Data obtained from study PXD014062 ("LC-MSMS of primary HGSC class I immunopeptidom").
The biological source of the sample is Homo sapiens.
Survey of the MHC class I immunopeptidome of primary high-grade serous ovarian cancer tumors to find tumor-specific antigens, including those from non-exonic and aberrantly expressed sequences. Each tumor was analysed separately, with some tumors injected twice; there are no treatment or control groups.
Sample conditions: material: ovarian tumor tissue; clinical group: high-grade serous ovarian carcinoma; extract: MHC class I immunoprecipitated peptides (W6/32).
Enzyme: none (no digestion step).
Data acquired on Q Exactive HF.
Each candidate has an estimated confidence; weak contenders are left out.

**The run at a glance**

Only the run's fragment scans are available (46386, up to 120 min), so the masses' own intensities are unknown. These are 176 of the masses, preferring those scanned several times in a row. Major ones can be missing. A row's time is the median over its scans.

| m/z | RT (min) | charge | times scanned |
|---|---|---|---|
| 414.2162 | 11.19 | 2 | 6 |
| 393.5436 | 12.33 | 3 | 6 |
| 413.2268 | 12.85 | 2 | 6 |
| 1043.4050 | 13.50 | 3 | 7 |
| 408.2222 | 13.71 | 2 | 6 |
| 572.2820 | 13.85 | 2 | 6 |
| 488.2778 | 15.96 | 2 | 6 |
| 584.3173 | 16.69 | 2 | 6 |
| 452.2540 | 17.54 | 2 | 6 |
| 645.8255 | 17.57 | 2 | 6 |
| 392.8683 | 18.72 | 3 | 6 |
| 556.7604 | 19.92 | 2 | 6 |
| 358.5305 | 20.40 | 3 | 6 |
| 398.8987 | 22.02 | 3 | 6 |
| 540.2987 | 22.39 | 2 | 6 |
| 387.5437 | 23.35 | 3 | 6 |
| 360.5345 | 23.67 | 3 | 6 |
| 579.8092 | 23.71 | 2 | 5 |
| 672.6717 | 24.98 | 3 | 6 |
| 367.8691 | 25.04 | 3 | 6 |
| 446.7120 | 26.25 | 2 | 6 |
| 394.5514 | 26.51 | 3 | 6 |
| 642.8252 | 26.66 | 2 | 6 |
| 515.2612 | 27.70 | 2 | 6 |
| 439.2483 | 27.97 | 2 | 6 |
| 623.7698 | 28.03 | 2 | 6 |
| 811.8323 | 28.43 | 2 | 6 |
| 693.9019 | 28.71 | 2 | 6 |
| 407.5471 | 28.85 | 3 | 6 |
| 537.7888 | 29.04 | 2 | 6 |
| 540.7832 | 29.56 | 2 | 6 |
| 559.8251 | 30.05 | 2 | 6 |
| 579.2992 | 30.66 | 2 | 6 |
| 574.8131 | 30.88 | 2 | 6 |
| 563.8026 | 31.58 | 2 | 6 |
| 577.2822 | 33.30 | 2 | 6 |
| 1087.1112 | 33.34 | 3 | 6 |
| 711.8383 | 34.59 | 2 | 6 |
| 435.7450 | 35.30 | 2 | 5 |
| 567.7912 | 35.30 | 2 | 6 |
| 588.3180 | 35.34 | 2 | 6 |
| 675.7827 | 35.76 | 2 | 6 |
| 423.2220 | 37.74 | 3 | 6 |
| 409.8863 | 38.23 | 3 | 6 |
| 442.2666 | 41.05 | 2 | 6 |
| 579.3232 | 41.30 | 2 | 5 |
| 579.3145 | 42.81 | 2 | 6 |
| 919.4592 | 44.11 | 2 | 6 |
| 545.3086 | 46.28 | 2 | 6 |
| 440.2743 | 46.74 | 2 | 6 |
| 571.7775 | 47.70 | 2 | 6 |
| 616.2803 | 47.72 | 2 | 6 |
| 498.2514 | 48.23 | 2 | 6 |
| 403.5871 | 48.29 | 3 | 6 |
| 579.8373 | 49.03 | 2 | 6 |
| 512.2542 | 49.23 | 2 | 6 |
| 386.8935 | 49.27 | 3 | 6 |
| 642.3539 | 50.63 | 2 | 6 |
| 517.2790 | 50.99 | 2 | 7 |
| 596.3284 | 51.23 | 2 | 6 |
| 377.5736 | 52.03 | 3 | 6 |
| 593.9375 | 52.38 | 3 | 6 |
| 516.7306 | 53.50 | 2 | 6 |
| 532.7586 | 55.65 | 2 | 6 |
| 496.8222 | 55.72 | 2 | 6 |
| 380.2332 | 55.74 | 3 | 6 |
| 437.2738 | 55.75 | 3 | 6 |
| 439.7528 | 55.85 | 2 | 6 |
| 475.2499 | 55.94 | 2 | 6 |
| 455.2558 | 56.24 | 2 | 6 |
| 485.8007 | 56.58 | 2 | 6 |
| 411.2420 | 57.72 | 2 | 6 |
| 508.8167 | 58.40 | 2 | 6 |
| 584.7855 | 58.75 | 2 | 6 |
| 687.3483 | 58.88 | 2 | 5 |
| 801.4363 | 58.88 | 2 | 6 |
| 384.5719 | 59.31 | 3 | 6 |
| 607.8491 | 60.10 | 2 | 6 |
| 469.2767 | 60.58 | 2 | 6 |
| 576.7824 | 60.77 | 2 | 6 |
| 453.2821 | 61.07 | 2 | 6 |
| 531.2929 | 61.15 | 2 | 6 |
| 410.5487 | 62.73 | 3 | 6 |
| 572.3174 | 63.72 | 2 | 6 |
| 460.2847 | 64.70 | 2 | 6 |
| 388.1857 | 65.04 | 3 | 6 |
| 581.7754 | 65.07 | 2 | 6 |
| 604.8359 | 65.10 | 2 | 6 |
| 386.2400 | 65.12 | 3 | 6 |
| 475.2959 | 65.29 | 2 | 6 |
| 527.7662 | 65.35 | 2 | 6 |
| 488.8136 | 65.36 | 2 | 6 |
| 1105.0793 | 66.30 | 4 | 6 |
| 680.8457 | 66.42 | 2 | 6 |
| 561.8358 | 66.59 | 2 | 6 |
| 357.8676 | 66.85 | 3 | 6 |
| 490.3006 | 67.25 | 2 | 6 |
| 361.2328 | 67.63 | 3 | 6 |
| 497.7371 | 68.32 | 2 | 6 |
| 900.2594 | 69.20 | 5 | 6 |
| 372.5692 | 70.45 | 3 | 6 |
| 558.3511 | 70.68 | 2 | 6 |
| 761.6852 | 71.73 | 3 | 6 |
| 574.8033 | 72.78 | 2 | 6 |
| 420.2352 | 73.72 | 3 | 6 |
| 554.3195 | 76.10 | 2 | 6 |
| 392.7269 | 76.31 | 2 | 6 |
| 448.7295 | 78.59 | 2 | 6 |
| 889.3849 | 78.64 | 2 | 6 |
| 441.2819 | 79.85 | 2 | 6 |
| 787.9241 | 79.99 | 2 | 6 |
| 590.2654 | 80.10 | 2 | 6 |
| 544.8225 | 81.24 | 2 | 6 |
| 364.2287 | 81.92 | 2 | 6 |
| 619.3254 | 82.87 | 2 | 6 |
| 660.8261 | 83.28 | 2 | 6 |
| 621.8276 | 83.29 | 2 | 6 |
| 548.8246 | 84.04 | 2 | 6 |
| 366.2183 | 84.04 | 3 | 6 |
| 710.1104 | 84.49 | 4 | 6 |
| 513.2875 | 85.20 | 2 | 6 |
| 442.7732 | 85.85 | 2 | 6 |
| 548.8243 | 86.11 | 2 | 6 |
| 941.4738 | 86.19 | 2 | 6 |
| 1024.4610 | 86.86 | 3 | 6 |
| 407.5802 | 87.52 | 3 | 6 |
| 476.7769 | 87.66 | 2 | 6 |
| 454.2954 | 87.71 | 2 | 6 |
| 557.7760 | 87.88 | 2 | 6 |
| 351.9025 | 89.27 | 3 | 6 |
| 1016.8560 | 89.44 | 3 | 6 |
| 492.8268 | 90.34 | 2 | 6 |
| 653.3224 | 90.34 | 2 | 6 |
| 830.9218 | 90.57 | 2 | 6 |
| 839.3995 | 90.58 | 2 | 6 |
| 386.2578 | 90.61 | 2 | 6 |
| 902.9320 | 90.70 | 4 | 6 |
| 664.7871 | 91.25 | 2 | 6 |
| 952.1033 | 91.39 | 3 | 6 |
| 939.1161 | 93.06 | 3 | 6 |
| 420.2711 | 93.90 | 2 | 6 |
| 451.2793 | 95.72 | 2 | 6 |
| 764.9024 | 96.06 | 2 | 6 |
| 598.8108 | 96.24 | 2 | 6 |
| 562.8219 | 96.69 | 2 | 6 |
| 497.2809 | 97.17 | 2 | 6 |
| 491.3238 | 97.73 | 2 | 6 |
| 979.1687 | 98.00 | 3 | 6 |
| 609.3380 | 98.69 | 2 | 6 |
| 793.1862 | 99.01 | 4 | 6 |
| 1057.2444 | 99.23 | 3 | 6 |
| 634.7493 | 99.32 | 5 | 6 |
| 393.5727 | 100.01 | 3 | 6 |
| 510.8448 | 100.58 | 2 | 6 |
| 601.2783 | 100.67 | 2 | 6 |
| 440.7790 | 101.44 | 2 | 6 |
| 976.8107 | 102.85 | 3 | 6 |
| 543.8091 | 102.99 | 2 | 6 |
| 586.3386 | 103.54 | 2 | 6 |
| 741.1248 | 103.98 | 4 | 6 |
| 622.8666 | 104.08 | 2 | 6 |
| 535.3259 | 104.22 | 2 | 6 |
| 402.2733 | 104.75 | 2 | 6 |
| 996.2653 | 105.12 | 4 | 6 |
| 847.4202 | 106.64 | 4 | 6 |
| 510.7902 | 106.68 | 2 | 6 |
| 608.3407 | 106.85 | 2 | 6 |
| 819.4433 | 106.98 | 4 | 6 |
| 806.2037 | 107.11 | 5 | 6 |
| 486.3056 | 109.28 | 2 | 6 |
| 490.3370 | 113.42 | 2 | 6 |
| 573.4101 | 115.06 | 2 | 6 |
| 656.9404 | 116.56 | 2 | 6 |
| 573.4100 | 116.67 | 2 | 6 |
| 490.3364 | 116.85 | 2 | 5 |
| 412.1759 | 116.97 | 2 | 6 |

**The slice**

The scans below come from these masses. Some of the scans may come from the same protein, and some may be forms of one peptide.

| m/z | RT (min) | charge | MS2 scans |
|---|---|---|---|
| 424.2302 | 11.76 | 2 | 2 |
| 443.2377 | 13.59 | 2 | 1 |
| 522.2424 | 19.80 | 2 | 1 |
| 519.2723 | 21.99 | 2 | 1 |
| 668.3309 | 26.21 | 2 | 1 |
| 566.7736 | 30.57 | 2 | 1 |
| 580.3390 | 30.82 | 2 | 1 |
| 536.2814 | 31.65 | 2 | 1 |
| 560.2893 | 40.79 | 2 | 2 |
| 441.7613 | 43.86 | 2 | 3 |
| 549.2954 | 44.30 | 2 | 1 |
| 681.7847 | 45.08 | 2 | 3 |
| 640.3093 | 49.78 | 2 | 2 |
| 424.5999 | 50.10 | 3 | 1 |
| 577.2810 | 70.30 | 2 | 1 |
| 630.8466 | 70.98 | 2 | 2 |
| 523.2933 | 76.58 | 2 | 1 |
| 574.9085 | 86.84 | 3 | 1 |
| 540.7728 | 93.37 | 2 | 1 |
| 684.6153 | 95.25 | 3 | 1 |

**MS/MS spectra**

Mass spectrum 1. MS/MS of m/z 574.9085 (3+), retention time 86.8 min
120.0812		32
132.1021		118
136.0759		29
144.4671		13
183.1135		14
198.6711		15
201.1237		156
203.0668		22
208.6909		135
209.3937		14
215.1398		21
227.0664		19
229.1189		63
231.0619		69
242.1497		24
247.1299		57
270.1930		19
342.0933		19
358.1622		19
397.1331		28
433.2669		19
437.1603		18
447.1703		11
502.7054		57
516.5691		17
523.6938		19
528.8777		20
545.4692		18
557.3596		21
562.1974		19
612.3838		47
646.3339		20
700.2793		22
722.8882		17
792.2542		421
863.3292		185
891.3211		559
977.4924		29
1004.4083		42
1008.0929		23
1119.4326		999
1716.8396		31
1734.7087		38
Assignment: HDGHDDDVIDIEDDL
Probability correct: 0.99
Protein: Calnexin (CANX, P27824)
Ion assignments: b(10) = 1119.43; b(8) = 891.32; b(7) = 792.25; a(8) = 863.33; y(1) = 132.10; int. DD = 231.06; y(2)-H2O = 229.12; y(2) = 247.13; b(9)²⁺ = 502.71; b(9) = 1004.41; int. DD-CO = 203.07; b(5) = 562.20; int. DIE = 358.16; b(8)-H2O²⁺ = 437.16; b(4) = 447.17

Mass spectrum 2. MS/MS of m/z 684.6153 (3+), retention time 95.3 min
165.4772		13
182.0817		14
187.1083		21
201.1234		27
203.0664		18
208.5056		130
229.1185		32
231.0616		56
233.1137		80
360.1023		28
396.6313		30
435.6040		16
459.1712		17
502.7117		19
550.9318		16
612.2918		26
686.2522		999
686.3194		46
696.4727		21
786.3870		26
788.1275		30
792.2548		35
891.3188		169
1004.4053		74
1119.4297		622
Against scan 1, this peptide measures about 329.12 Da heavier. Recurring here: that scan's b(7), b(8), b(9), b(9)²⁺ and b(10).
Assignment: HDGHDDDVIDIEDDLDDV
Probability correct: 0.90
Protein: Calnexin (CANX, P27824)
Ion assignments: b(10) = 1119.43; b(8) = 891.32; y(2) = 233.11; b(9) = 1004.41; int. DD = 231.06; b(7) = 792.25; int. ID = 229.12; b(7)²⁺ = 396.63; int. EDD = 360.10; int. ID-CO = 201.12; b(9)²⁺ = 502.71; int. DD-CO = 203.07; int. DDLD = 459.17

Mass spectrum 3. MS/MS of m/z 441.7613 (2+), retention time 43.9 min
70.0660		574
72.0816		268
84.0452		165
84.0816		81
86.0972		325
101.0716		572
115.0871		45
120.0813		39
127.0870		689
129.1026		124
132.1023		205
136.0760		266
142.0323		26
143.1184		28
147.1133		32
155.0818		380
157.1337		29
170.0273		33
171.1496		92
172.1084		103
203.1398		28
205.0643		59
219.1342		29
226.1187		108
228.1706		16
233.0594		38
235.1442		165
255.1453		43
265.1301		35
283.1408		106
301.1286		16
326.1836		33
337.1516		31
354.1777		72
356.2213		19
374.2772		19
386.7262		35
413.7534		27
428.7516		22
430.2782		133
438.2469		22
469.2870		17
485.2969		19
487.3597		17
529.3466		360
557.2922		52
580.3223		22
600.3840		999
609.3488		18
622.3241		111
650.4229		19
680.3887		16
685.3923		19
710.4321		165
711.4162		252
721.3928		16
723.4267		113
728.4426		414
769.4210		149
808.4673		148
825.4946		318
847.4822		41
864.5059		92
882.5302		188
Assignment: GPQAVRAAL
Probability correct: 0.99
Protein: DNA-directed RNA polymerase I subunit RPA1 (POLR1A, O95602)
Ion assignments: y(6) = 600.38; a(2) = 127.09; imm(P) = 70.07; imm(Q) = 101.07; y(7) = 728.44; b(2) = 155.08; y(5) = 529.35; imm(L/I) = 86.10; y(8) = 825.49; imm(V) = 72.08; y(7)-NH3 = 711.42; y(1) = 132.10; imm(Q-NH3) = 84.05; y(8)-NH3 = 808.47; y(4) = 430.28; int. PQ = 226.12; b(3) = 283.14; b(4) = 354.18; a(3) = 255.15; b(3)-H2O = 265.13; a(4) = 326.18; b(4)-NH3 = 337.15; y(2) = 203.14; b(6) = 609.35; b(7) = 680.39

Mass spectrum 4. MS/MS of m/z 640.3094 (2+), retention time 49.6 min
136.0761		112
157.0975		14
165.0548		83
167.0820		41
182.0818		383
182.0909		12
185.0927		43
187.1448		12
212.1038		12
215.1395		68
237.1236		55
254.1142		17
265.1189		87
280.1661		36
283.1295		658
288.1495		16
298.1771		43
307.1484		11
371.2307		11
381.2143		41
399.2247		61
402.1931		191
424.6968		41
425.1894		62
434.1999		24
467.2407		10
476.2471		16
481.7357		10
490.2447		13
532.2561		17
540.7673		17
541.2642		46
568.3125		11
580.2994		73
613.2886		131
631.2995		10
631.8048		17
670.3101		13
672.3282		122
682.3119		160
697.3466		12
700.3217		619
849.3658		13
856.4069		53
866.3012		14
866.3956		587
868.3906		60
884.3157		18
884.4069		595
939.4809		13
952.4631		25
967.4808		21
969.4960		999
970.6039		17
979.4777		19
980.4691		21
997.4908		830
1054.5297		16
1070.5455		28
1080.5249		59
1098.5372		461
Assignment: RMNPNSPSITY
Probability correct: 0.99
Protein: Enhancer of rudimentary homolog (ERH, P84090)
Ion assignments: a(9) = 969.50; b(9) = 997.49; y(2) = 283.13; b(6) = 700.32; b(8) = 884.41; b(8)-H2O = 866.40; b(10) = 1098.54; y(1) = 182.08; b(3) = 402.19; b(6)-H2O = 682.31; b(5) = 613.29; a(6) = 672.33; imm(Y) = 136.08; y(2)-H2O = 265.12; y(5) = 580.30; int. IT = 215.14; int. PSIT = 399.22; b(10)-H2O = 1080.52; a(8) = 856.41; b(10)-NH3²⁺ = 541.26; int. PSI = 298.18; int. SP = 185.09; int. SP-H2O = 167.08; int. PSI-H2O = 280.17; a(10) = 1070.55; b(9)-NH3 = 980.47; b(9)-H2O = 979.48; b(10)-H2O²⁺ = 540.77; b(2) = 288.15; int. SP-CO = 157.10; b(9)-H2O²⁺ = 490.24; int. IT-CO = 187.14; int. NP = 212.10; b(5)²⁺ = 307.15; precursor-H2O²⁺ = 631.30

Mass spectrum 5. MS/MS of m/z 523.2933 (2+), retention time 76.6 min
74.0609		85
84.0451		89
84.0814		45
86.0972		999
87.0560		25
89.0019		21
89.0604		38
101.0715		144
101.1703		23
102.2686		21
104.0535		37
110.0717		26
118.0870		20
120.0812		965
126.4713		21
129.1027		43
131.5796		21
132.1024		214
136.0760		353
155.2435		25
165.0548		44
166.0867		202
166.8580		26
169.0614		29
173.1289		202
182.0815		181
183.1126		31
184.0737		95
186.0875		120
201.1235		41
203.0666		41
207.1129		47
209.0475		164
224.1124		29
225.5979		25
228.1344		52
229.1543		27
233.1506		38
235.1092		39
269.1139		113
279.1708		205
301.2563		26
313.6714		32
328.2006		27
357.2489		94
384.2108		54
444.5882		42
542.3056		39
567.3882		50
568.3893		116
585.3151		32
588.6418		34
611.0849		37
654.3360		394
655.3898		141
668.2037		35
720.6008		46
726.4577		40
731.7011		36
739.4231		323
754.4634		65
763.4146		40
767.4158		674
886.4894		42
Assignment: unknown

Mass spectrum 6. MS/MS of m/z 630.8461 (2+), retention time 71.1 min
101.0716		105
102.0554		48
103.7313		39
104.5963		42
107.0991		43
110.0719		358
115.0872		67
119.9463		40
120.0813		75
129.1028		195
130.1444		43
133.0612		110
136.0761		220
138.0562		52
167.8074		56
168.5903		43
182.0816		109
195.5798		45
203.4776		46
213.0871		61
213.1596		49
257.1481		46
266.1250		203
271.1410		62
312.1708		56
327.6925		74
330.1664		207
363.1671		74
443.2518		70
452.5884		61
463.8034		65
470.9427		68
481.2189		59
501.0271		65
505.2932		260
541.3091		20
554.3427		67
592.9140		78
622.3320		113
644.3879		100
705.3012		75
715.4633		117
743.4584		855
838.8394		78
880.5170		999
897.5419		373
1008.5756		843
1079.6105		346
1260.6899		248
Assignment: RLFNLVHQAY
Probability correct: 0.99
Protein: DnaJ homolog subfamily C member 11 (DNAJC11, Q9NVH1)
Ion assignments: b(7) = 880.52; b(6) = 743.46; b(8) = 1008.58; imm(H) = 110.07; b(9) = 1079.61; precursor = 1260.69; imm(Y) = 136.08; int. HQ = 266.13; a(6) = 715.46; precursor-NH3²⁺ = 622.33; y(1) = 182.08; imm(Q) = 101.07; b(5) = 644.39; imm(F) = 120.08; y(3)-H2O = 363.17; int. LV = 213.16

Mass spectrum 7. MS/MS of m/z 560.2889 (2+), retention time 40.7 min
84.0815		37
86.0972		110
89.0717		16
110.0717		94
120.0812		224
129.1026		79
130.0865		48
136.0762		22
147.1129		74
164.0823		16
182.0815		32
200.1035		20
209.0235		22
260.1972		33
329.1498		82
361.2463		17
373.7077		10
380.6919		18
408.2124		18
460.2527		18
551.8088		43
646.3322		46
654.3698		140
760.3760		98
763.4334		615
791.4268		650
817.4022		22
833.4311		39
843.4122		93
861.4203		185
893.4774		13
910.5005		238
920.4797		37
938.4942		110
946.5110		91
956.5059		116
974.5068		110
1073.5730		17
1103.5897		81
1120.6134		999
Assignment: AQLRGQHFY
Probability correct: 0.99
Protein: Thyroid receptor-interacting protein 6 (TRIP6, Q15654)
Ion assignments: b(7) = 791.43; a(7) = 763.43; a(8) = 910.50; imm(F) = 120.08; b(6) = 654.37; imm(L/I) = 86.10; b(8) = 938.49; imm(H) = 110.07; y(2) = 329.15; y(7) = 920.48; y(1) = 182.08; imm(Y) = 136.08; b(2) = 200.10

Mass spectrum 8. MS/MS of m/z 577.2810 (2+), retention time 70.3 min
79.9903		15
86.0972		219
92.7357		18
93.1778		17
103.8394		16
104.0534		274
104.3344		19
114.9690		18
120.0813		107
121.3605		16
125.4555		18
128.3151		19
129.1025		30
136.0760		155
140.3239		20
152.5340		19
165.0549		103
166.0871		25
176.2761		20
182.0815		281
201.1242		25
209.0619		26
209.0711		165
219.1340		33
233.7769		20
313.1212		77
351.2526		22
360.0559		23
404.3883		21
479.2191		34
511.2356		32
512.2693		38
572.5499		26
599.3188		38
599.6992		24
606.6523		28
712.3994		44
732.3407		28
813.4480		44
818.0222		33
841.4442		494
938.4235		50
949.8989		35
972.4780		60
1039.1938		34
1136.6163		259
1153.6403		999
Assignment: ALREELEMY
Probability correct: 0.98
Protein: cAMP-responsive element-binding protein-like 2 (CREBL2, O60519)
Ion assignments: b(7) = 841.44; y(1) = 182.08; imm(M) = 104.05; imm(L/I) = 86.10; imm(Y) = 136.08; y(2) = 313.12; b(8) = 972.48; a(7) = 813.45; b(6) = 712.40; b(5) = 599.32

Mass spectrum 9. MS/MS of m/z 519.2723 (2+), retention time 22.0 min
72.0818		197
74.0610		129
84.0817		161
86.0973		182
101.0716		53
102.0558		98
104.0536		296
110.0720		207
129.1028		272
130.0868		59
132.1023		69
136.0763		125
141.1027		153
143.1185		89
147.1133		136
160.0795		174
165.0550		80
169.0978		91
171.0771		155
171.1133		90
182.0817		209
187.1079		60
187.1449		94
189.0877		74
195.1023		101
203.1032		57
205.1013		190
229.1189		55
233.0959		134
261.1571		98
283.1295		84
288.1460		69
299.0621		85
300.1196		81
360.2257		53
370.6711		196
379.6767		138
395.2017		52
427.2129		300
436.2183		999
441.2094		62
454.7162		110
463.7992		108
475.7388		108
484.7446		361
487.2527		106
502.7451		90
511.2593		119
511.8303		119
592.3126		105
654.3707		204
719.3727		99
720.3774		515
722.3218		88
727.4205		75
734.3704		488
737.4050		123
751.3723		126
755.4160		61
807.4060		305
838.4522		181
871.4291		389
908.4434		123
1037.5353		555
Assignment: VAARAGQTTY
Probability correct: 0.90
Protein: Electrogenic aspartate/glutamate antiporter SLC25A12, mitochondrial (SLC25A12, O75746) (or a close relative)
Ion assignments: precursor = 1037.54; y(1) = 182.08; b(7) = 654.37; imm(V) = 72.08; b(9)-H2O = 838.45; imm(T) = 74.06; imm(Y) = 136.08; b(8)-H2O = 737.41; b(2) = 171.11; a(2) = 143.12; y(2) = 283.13; a(8) = 727.42; b(8) = 755.42; imm(Q) = 101.07

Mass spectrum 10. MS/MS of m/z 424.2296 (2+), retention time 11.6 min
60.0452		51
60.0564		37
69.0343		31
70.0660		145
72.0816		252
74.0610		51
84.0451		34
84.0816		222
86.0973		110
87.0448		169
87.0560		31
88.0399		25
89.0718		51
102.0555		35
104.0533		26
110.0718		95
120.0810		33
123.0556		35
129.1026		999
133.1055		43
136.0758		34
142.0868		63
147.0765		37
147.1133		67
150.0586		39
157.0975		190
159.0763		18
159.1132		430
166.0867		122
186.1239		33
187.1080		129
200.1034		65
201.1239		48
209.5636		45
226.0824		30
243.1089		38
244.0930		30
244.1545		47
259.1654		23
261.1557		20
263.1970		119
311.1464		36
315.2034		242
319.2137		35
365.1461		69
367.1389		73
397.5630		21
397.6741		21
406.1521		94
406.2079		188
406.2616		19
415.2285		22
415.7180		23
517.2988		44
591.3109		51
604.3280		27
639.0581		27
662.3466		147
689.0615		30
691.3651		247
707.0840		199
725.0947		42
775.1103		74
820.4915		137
Assignment: GVSSTTPAK
Probability correct: 0.99
Protein: Splicing factor, arginine/serine-rich 19 (SCAF1, Q9H7N4)
Ion assignments: a(2) = 129.10; imm(V) = 72.08; y(7) = 691.37; y(3) = 315.20; imm(K-NH3) = 84.08; b(2) = 157.10; imm(P) = 70.07; y(1) = 147.11; imm(S) = 60.05; imm(T) = 74.06; y(2)-NH3 = 201.12; y(5) = 517.30; y(6) = 604.33; precursor-NH3²⁺ = 415.72; precursor-H2O²⁺ = 415.23

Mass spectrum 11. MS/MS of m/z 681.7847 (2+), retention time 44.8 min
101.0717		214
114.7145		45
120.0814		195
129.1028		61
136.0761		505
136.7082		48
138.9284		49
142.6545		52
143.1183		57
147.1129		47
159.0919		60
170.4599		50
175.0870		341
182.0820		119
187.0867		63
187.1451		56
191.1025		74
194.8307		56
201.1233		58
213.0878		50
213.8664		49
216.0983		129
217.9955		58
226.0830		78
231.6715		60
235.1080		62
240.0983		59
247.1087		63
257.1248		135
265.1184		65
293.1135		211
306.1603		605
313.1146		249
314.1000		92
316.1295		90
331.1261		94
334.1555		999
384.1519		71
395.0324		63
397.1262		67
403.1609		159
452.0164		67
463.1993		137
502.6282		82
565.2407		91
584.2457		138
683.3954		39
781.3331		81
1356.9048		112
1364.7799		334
Assignment: not identified

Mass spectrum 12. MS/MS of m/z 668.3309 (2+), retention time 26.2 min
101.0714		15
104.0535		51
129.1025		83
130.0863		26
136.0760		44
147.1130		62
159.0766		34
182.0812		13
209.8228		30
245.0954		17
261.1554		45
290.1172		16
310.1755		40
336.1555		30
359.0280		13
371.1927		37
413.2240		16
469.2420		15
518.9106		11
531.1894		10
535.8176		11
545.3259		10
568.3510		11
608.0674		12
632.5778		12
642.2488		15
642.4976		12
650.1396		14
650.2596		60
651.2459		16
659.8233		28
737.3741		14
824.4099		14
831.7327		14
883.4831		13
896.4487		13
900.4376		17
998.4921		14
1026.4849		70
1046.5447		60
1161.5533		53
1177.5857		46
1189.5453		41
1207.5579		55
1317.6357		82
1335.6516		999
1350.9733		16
Assignment: SAMYSRKAMYK
Probability correct: 0.99
Protein: Large ribosomal subunit protein eL6 (RPL6, Q02878)
Ion assignments: precursor = 1335.65; y(1)-H2O = 129.10; b(9) = 1026.48; y(1) = 147.11; y(8) = 1046.54; a(10) = 1161.55; imm(M) = 104.05; y(9) = 1177.59; imm(Y) = 136.08; b(10) = 1189.55; y(2) = 310.18; b(2) = 159.08; precursor-NH3²⁺ = 659.82; y(1)-NH3 = 130.09; b(3) = 290.12; a(9) = 998.49; b(7) = 824.41; y(7) = 883.48

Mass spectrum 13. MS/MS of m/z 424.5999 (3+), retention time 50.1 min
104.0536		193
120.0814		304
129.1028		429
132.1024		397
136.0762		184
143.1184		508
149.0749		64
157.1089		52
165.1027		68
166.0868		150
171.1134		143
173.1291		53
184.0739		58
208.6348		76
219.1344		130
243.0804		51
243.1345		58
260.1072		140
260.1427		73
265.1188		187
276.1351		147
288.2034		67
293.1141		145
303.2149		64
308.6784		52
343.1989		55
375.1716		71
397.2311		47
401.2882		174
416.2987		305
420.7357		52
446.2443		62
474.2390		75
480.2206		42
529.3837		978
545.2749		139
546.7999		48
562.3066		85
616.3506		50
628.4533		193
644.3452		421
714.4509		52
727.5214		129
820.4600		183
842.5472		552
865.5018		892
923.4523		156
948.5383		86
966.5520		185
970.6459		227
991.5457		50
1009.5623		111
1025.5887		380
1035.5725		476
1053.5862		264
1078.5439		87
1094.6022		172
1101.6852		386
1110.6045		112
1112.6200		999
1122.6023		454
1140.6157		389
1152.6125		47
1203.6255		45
Assignment: AVMKDVVLIRK
Probability correct: 0.99
Protein: DNA-directed RNA polymerase I subunit RPA1 (POLR1A, O95602)
Ion assignments: y(4) = 529.38; y(7) = 842.55; a(2) = 143.12; y(1)-H2O = 129.10; b(6) = 644.35; y(9) = 1101.69; y(3) = 416.30; y(8) = 970.65; y(5) = 628.45; imm(M) = 104.05; b(2) = 171.11; b(5) = 545.27; y(6) = 727.52; int. VMKD = 474.24; int. MKD = 375.17; y(2) = 303.21; int. KDV = 343.20; a(6) = 616.35

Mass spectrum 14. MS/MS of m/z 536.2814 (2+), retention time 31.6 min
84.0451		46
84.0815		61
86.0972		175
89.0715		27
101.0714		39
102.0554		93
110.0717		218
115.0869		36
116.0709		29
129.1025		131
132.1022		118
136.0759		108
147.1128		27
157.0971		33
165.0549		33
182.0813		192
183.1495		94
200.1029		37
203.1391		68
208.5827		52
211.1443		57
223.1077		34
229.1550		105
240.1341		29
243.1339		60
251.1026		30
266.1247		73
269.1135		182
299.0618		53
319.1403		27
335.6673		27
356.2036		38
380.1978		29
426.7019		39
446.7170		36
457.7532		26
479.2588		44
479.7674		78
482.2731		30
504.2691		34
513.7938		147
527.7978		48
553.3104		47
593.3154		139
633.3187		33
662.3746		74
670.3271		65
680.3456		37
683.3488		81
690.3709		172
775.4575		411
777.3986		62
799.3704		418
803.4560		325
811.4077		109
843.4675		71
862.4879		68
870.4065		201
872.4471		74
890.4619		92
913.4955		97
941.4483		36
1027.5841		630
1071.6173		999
Assignment: HQKQAPISY
Probability correct: 0.99
Protein: Rho-related GTP-binding protein Rho6 (RND1, Q92730)
Ion assignments: a(7) = 775.46; b(7) = 803.46; imm(H) = 110.07; y(1) = 182.08; y(2) = 269.11; imm(L/I) = 86.10; b(6) = 690.37; b(5) = 593.32; imm(Y) = 136.08; a(6) = 662.37; b(2) = 266.12; imm(K-NH3) = 84.08; imm(Q-NH3) = 84.05; imm(Q) = 101.07; b(4)-H2O = 504.27; y(2)-H2O = 251.10

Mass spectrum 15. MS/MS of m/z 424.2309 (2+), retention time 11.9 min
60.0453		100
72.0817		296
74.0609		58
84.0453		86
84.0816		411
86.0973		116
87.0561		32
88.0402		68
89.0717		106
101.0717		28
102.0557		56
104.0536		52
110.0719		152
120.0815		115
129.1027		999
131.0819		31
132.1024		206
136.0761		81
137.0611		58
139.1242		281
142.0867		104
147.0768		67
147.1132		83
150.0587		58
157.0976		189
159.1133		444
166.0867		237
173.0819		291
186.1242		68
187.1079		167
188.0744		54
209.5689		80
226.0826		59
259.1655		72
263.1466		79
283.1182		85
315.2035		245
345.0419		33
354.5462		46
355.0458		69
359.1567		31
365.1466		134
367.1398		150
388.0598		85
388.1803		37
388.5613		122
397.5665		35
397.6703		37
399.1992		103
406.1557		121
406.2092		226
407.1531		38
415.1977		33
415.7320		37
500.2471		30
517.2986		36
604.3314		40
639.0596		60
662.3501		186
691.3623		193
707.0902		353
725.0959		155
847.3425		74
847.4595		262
The same precursor as scan 10 and at about the same time. The peaks in common include scan 10's b(2), y(1), y(3), y(5), y(6) and y(7).
Assignment: GVSSTTPAK
Probability correct: 0.99
Protein: Splicing factor, arginine/serine-rich 19 (SCAF1, Q9H7N4)
Ion assignments: a(2) = 129.10; imm(K-NH3) = 84.08; imm(V) = 72.08; precursor = 847.46; y(3) = 315.20; y(7) = 691.36; b(2) = 157.10; imm(S) = 60.05; y(1) = 147.11; imm(T) = 74.06; y(6) = 604.33; y(5) = 517.30

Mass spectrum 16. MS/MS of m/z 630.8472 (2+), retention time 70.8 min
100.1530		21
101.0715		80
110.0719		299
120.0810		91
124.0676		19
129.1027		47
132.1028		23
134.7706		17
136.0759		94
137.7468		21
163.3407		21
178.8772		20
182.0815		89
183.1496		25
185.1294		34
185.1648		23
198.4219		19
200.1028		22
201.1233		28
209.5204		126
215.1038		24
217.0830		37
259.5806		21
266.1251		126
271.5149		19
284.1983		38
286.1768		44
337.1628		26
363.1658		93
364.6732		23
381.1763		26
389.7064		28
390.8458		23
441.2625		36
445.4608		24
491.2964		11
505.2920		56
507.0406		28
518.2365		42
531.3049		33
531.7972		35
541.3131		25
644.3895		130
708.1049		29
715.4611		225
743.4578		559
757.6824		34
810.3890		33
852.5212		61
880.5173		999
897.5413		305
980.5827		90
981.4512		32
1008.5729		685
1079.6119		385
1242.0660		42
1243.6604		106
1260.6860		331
The same precursor as scan 6 and at about the same time. Recurring here: that scan's b(5), b(6), b(7), b(8), b(9) and y(1).
Assignment: RLFNLVHQAY
Probability correct: 0.99
Protein: DnaJ homolog subfamily C member 11 (DNAJC11, Q9NVH1)
Ion assignments: b(7) = 880.52; b(8) = 1008.57; b(6) = 743.46; b(9) = 1079.61; precursor = 1260.69; imm(H) = 110.07; a(6) = 715.46; b(5) = 644.39; int. HQ = 266.13; imm(Y) = 136.08; y(3)-H2O = 363.17; imm(F) = 120.08; a(8) = 980.58; y(1) = 182.08; imm(Q) = 101.07; a(7) = 852.52; y(4) = 518.24; b(9)-NH3²⁺ = 531.80; b(4) = 531.30; int. HQA = 337.16; y(3) = 381.18; int. QA = 200.10

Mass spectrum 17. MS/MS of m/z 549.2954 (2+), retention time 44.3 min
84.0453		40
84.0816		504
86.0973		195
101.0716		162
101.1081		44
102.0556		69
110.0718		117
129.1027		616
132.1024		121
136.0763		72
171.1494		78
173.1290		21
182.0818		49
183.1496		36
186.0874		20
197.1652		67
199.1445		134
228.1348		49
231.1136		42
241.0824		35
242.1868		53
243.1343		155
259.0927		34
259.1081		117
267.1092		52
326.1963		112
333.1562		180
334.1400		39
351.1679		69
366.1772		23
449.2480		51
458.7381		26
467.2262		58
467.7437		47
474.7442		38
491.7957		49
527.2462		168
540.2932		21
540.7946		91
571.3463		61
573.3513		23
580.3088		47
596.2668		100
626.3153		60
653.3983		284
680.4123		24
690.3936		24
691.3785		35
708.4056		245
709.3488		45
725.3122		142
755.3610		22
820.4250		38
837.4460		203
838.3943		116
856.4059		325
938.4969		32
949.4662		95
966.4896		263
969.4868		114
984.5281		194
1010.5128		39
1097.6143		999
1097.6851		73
Assignment: KLTEVHEEL
Probability correct: 0.99
Protein: Protein Hook homolog 1 (HOOK1, Q9UJC3)
Ion assignments: imm(K-NH3) = 84.08; y(7) = 856.41; b(8) = 966.49; b(6) = 708.41; b(7) = 837.45; imm(L/I) = 86.10; y(4) = 527.25; y(2)-H2O = 243.13; y(1) = 132.10; imm(H) = 110.07; y(7)-H2O = 838.39; y(8) = 969.49; b(8)-NH3 = 949.47; imm(E) = 102.06; b(5) = 571.35; y(5) = 626.32; int. TEVH = 467.23; b(2) = 242.19; a(1) = 101.11; imm(E-H2O) = 84.05; b(7)-NH3 = 820.43; b(8)-H2O²⁺ = 474.74; b(6)-NH3 = 691.38; a(8) = 938.50; a(6) = 680.41; b(6)-H2O = 690.39; int. EVH = 366.18; y(6) = 755.36; precursor-H2O²⁺ = 540.29

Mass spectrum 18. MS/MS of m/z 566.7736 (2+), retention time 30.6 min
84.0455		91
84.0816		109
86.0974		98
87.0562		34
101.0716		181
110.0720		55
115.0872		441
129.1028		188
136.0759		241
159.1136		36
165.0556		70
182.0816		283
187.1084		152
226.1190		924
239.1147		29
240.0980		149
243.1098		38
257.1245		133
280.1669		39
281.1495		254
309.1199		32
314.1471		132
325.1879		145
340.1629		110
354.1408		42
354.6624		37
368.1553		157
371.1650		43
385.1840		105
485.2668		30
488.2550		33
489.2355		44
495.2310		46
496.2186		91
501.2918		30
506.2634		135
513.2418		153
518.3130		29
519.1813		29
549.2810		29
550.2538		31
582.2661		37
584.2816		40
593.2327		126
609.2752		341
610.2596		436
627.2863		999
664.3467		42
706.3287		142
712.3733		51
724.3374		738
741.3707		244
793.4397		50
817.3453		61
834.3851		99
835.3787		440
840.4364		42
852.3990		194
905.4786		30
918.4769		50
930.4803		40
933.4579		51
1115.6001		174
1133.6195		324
Assignment: QQQQNPQVY
Probability correct: 0.99
Protein: Protein PRRC2C (PRRC2C, Q9Y520)
Ion assignments: b(5) = 627.29; int. PQ = 226.12; b(6) = 724.34; b(7)-NH3 = 835.38; b(5)-NH3 = 610.26; b(5)-H2O = 609.28; y(1) = 182.08; y(2) = 281.15; imm(Y) = 136.08; b(7) = 852.40; a(1) = 101.07; b(3)-NH3 = 368.16; b(4) = 513.24; b(2)-NH3 = 240.10; int. PQV = 325.19; b(6)-H2O = 706.33; y(4) = 506.26; b(2) = 257.12; int. QNP = 340.16; b(3) = 385.18; b(7)-H2O = 834.39; imm(Q-NH3) = 84.05; b(4)-NH3 = 496.22; b(8)-H2O = 933.46; b(4)-H2O = 495.23; y(4)-NH3 = 489.24; int. QQN = 371.17; int. QN = 243.11; imm(N) = 87.06; y(4)-H2O = 488.26; b(2)-H2O = 239.11

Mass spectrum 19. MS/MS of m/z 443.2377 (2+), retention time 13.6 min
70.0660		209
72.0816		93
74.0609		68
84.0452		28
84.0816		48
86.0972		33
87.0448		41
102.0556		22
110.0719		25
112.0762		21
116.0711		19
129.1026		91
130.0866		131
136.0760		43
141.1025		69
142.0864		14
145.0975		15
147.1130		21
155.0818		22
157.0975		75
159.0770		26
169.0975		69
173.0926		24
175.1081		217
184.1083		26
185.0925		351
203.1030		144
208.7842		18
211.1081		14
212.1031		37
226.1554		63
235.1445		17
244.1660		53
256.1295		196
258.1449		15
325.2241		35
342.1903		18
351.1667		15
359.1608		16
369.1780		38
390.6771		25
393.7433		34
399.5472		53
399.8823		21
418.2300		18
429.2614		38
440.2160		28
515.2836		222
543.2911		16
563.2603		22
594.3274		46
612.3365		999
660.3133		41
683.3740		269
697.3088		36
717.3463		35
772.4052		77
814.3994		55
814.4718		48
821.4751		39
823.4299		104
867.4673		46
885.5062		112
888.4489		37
Assignment: TTAPPSSPK
Probability correct: 0.99
Protein: Calnexin (CANX, P27824)
Ion assignments: y(6) = 612.34; b(2)-H2O = 185.09; y(7) = 683.37; y(5) = 515.28; a(2) = 175.11; imm(P) = 70.07; b(3)-H2O = 256.13; b(2) = 203.10; y(1)-NH3 = 130.09; y(1)-H2O = 129.10; int. AP-CO = 141.10; int. AP = 169.10; a(1) = 74.06; y(2)-H2O = 226.16; y(2) = 244.17; imm(K-NH3) = 84.08; y(6)-H2O = 594.33; int. PPSS = 369.18; int. TA = 173.09; int. TA-H2O = 155.08; y(1) = 147.11; y(4) = 418.23; y(7)²⁺ = 342.19; y(5)²⁺ = 258.14; int. TA-CO = 145.10

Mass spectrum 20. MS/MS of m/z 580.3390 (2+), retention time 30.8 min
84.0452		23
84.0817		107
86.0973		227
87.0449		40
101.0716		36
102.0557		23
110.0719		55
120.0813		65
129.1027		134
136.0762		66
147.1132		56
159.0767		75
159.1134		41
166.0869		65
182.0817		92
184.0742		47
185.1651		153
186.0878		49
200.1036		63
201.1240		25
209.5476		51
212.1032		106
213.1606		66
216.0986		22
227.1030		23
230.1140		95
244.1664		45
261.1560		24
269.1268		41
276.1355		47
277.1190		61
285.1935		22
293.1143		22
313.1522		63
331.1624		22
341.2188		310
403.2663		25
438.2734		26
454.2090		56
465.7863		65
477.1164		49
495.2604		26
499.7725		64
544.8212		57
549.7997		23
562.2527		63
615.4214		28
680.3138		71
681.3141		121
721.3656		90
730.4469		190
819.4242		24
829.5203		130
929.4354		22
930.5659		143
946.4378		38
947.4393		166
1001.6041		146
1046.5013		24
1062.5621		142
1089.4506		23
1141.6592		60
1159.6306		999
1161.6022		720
Assignment: ASATVDIVQKK
Probability correct: 0.99
Protein: AP-4 complex subunit beta-1 (AP4B1, Q9Y6B7)
Ion assignments: int. IVQ = 341.22; imm(L/I) = 86.10; y(6) = 730.45; y(9) = 1001.60; y(8) = 930.57; y(1)-H2O = 129.10; y(7) = 829.52; imm(K-NH3) = 84.08; b(3)-H2O = 212.10; b(3) = 230.11; b(2) = 159.08; y(8)²⁺ = 465.79; b(4)-H2O = 313.15; y(10)²⁺ = 544.82; y(1) = 147.11; imm(Q) = 101.07; y(5) = 615.42; y(3) = 403.27; imm(Q-NH3) = 84.05; b(4) = 331.16

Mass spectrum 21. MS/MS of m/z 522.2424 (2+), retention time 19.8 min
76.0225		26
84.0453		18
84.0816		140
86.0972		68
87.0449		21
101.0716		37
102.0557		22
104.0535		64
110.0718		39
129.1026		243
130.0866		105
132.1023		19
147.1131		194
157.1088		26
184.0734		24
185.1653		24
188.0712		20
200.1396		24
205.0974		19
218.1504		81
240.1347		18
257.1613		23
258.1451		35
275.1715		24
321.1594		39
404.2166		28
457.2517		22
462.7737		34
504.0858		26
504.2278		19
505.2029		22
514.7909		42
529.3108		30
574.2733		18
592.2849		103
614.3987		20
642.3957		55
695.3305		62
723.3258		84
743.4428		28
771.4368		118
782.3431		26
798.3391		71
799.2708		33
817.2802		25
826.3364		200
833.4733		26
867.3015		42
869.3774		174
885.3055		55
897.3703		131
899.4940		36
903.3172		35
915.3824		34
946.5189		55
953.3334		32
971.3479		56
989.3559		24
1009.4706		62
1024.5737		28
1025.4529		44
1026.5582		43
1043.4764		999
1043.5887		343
Assignment: RAYGGSMCAK
Probability correct: 0.90
Protein: Large ribosomal subunit protein eL34 (RPL34, P49207)
Ion assignments: precursor = 1043.48; y(1)-H2O = 129.10; b(8) = 826.34; y(1) = 147.11; a(9) = 869.38; imm(K-NH3) = 84.08; b(9) = 897.37; y(1)-NH3 = 130.09; b(6) = 592.28; b(7) = 723.33; y(2) = 218.15; a(8) = 798.34; imm(M) = 104.05; a(7) = 695.33; y(3) = 321.16; y(2)-H2O = 200.14; b(6)-H2O = 574.27

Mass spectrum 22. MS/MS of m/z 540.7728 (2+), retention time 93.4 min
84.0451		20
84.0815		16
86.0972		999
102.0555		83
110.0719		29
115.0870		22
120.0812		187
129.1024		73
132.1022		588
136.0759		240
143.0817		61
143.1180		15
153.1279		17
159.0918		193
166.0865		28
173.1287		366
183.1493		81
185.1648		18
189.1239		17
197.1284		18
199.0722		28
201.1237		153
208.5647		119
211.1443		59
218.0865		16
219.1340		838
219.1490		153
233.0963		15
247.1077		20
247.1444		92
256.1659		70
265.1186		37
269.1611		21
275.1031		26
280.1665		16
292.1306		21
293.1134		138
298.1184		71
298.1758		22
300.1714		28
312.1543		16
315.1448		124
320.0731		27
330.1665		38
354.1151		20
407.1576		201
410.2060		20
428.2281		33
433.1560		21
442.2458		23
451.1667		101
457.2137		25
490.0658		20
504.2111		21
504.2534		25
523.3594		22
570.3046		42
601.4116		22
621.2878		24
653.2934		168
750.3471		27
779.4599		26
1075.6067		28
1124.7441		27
Assignment: AAIWQYESL
Probability correct: 0.95
Protein: Presenilin-associated rhomboid-like protein, mitochondrial (PARL, Q9H300)
Ion assignments: imm(L/I) = 86.10; y(2) = 219.13; y(1) = 132.10; imm(Y) = 136.08; imm(W) = 159.09; y(2)-H2O = 201.12; int. YE = 293.11; int. WQ = 315.14; imm(E) = 102.06; b(3) = 256.17; b(2) = 143.08; b(5) = 570.30; y(3)-H2O = 330.17; int. YE-CO = 265.12; int. IWQ = 428.23; int. IW = 300.17; int. YE-H2O = 275.10; y(5)-H2O = 621.29; b(4) = 442.25; a(2) = 115.09; int. QY = 292.13; imm(E-H2O) = 84.05

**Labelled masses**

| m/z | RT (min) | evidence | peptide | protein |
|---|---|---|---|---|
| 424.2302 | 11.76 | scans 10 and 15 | GVSSTTPAK | SCAF1 |
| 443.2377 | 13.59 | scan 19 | TTAPPSSPK | CANX |
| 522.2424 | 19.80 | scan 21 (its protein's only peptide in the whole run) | RAYGGSMCAK | RPL34 (rests on one peptide) |
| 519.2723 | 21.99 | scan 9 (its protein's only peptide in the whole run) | VAARAGQTTY | SLC25A12 (or a close relative) (rests on one peptide) |
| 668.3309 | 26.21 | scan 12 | SAMYSRKAMYK | RPL6 |
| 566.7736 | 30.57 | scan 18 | QQQQNPQVY | PRRC2C |
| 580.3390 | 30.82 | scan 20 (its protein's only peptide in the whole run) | ASATVDIVQKK | AP4B1 (rests on one peptide) |
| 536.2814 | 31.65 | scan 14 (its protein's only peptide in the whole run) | HQKQAPISY | RND1 (rests on one peptide) |
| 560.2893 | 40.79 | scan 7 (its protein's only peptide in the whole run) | AQLRGQHFY | TRIP6 (rests on one peptide) |
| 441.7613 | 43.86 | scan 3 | GPQAVRAAL | POLR1A |
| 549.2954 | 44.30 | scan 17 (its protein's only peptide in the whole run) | KLTEVHEEL | HOOK1 (rests on one peptide) |
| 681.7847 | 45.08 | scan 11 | unassigned | - |
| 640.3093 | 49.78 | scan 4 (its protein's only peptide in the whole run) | RMNPNSPSITY | ERH (rests on one peptide) |
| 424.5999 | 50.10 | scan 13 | AVMKDVVLIRK | POLR1A |
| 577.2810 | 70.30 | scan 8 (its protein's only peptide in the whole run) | ALREELEMY | CREBL2 (rests on one peptide) |
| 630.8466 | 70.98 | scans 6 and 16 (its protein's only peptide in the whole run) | RLFNLVHQAY | DNAJC11 (rests on one peptide) |
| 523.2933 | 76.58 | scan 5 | unassigned | - |
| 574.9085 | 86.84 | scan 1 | HDGHDDDVIDIEDDL | CANX |
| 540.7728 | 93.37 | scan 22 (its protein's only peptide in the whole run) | AAIWQYESL | PARL (rests on one peptide) |
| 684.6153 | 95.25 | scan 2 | HDGHDDDVIDIEDDLDDV | CANX |

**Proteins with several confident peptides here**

- Scans 1, 2 and 19: 3 peptides of Calnexin (CANX, P27824). These scans cover residues 21-38 and 49-57 of its 592 residues.
- Scans 3 and 13: 2 peptides of DNA-directed RNA polymerase I subunit RPA1 (POLR1A, O95602). These scans cover residues 330-340 and 823-831 of its 1720 residues.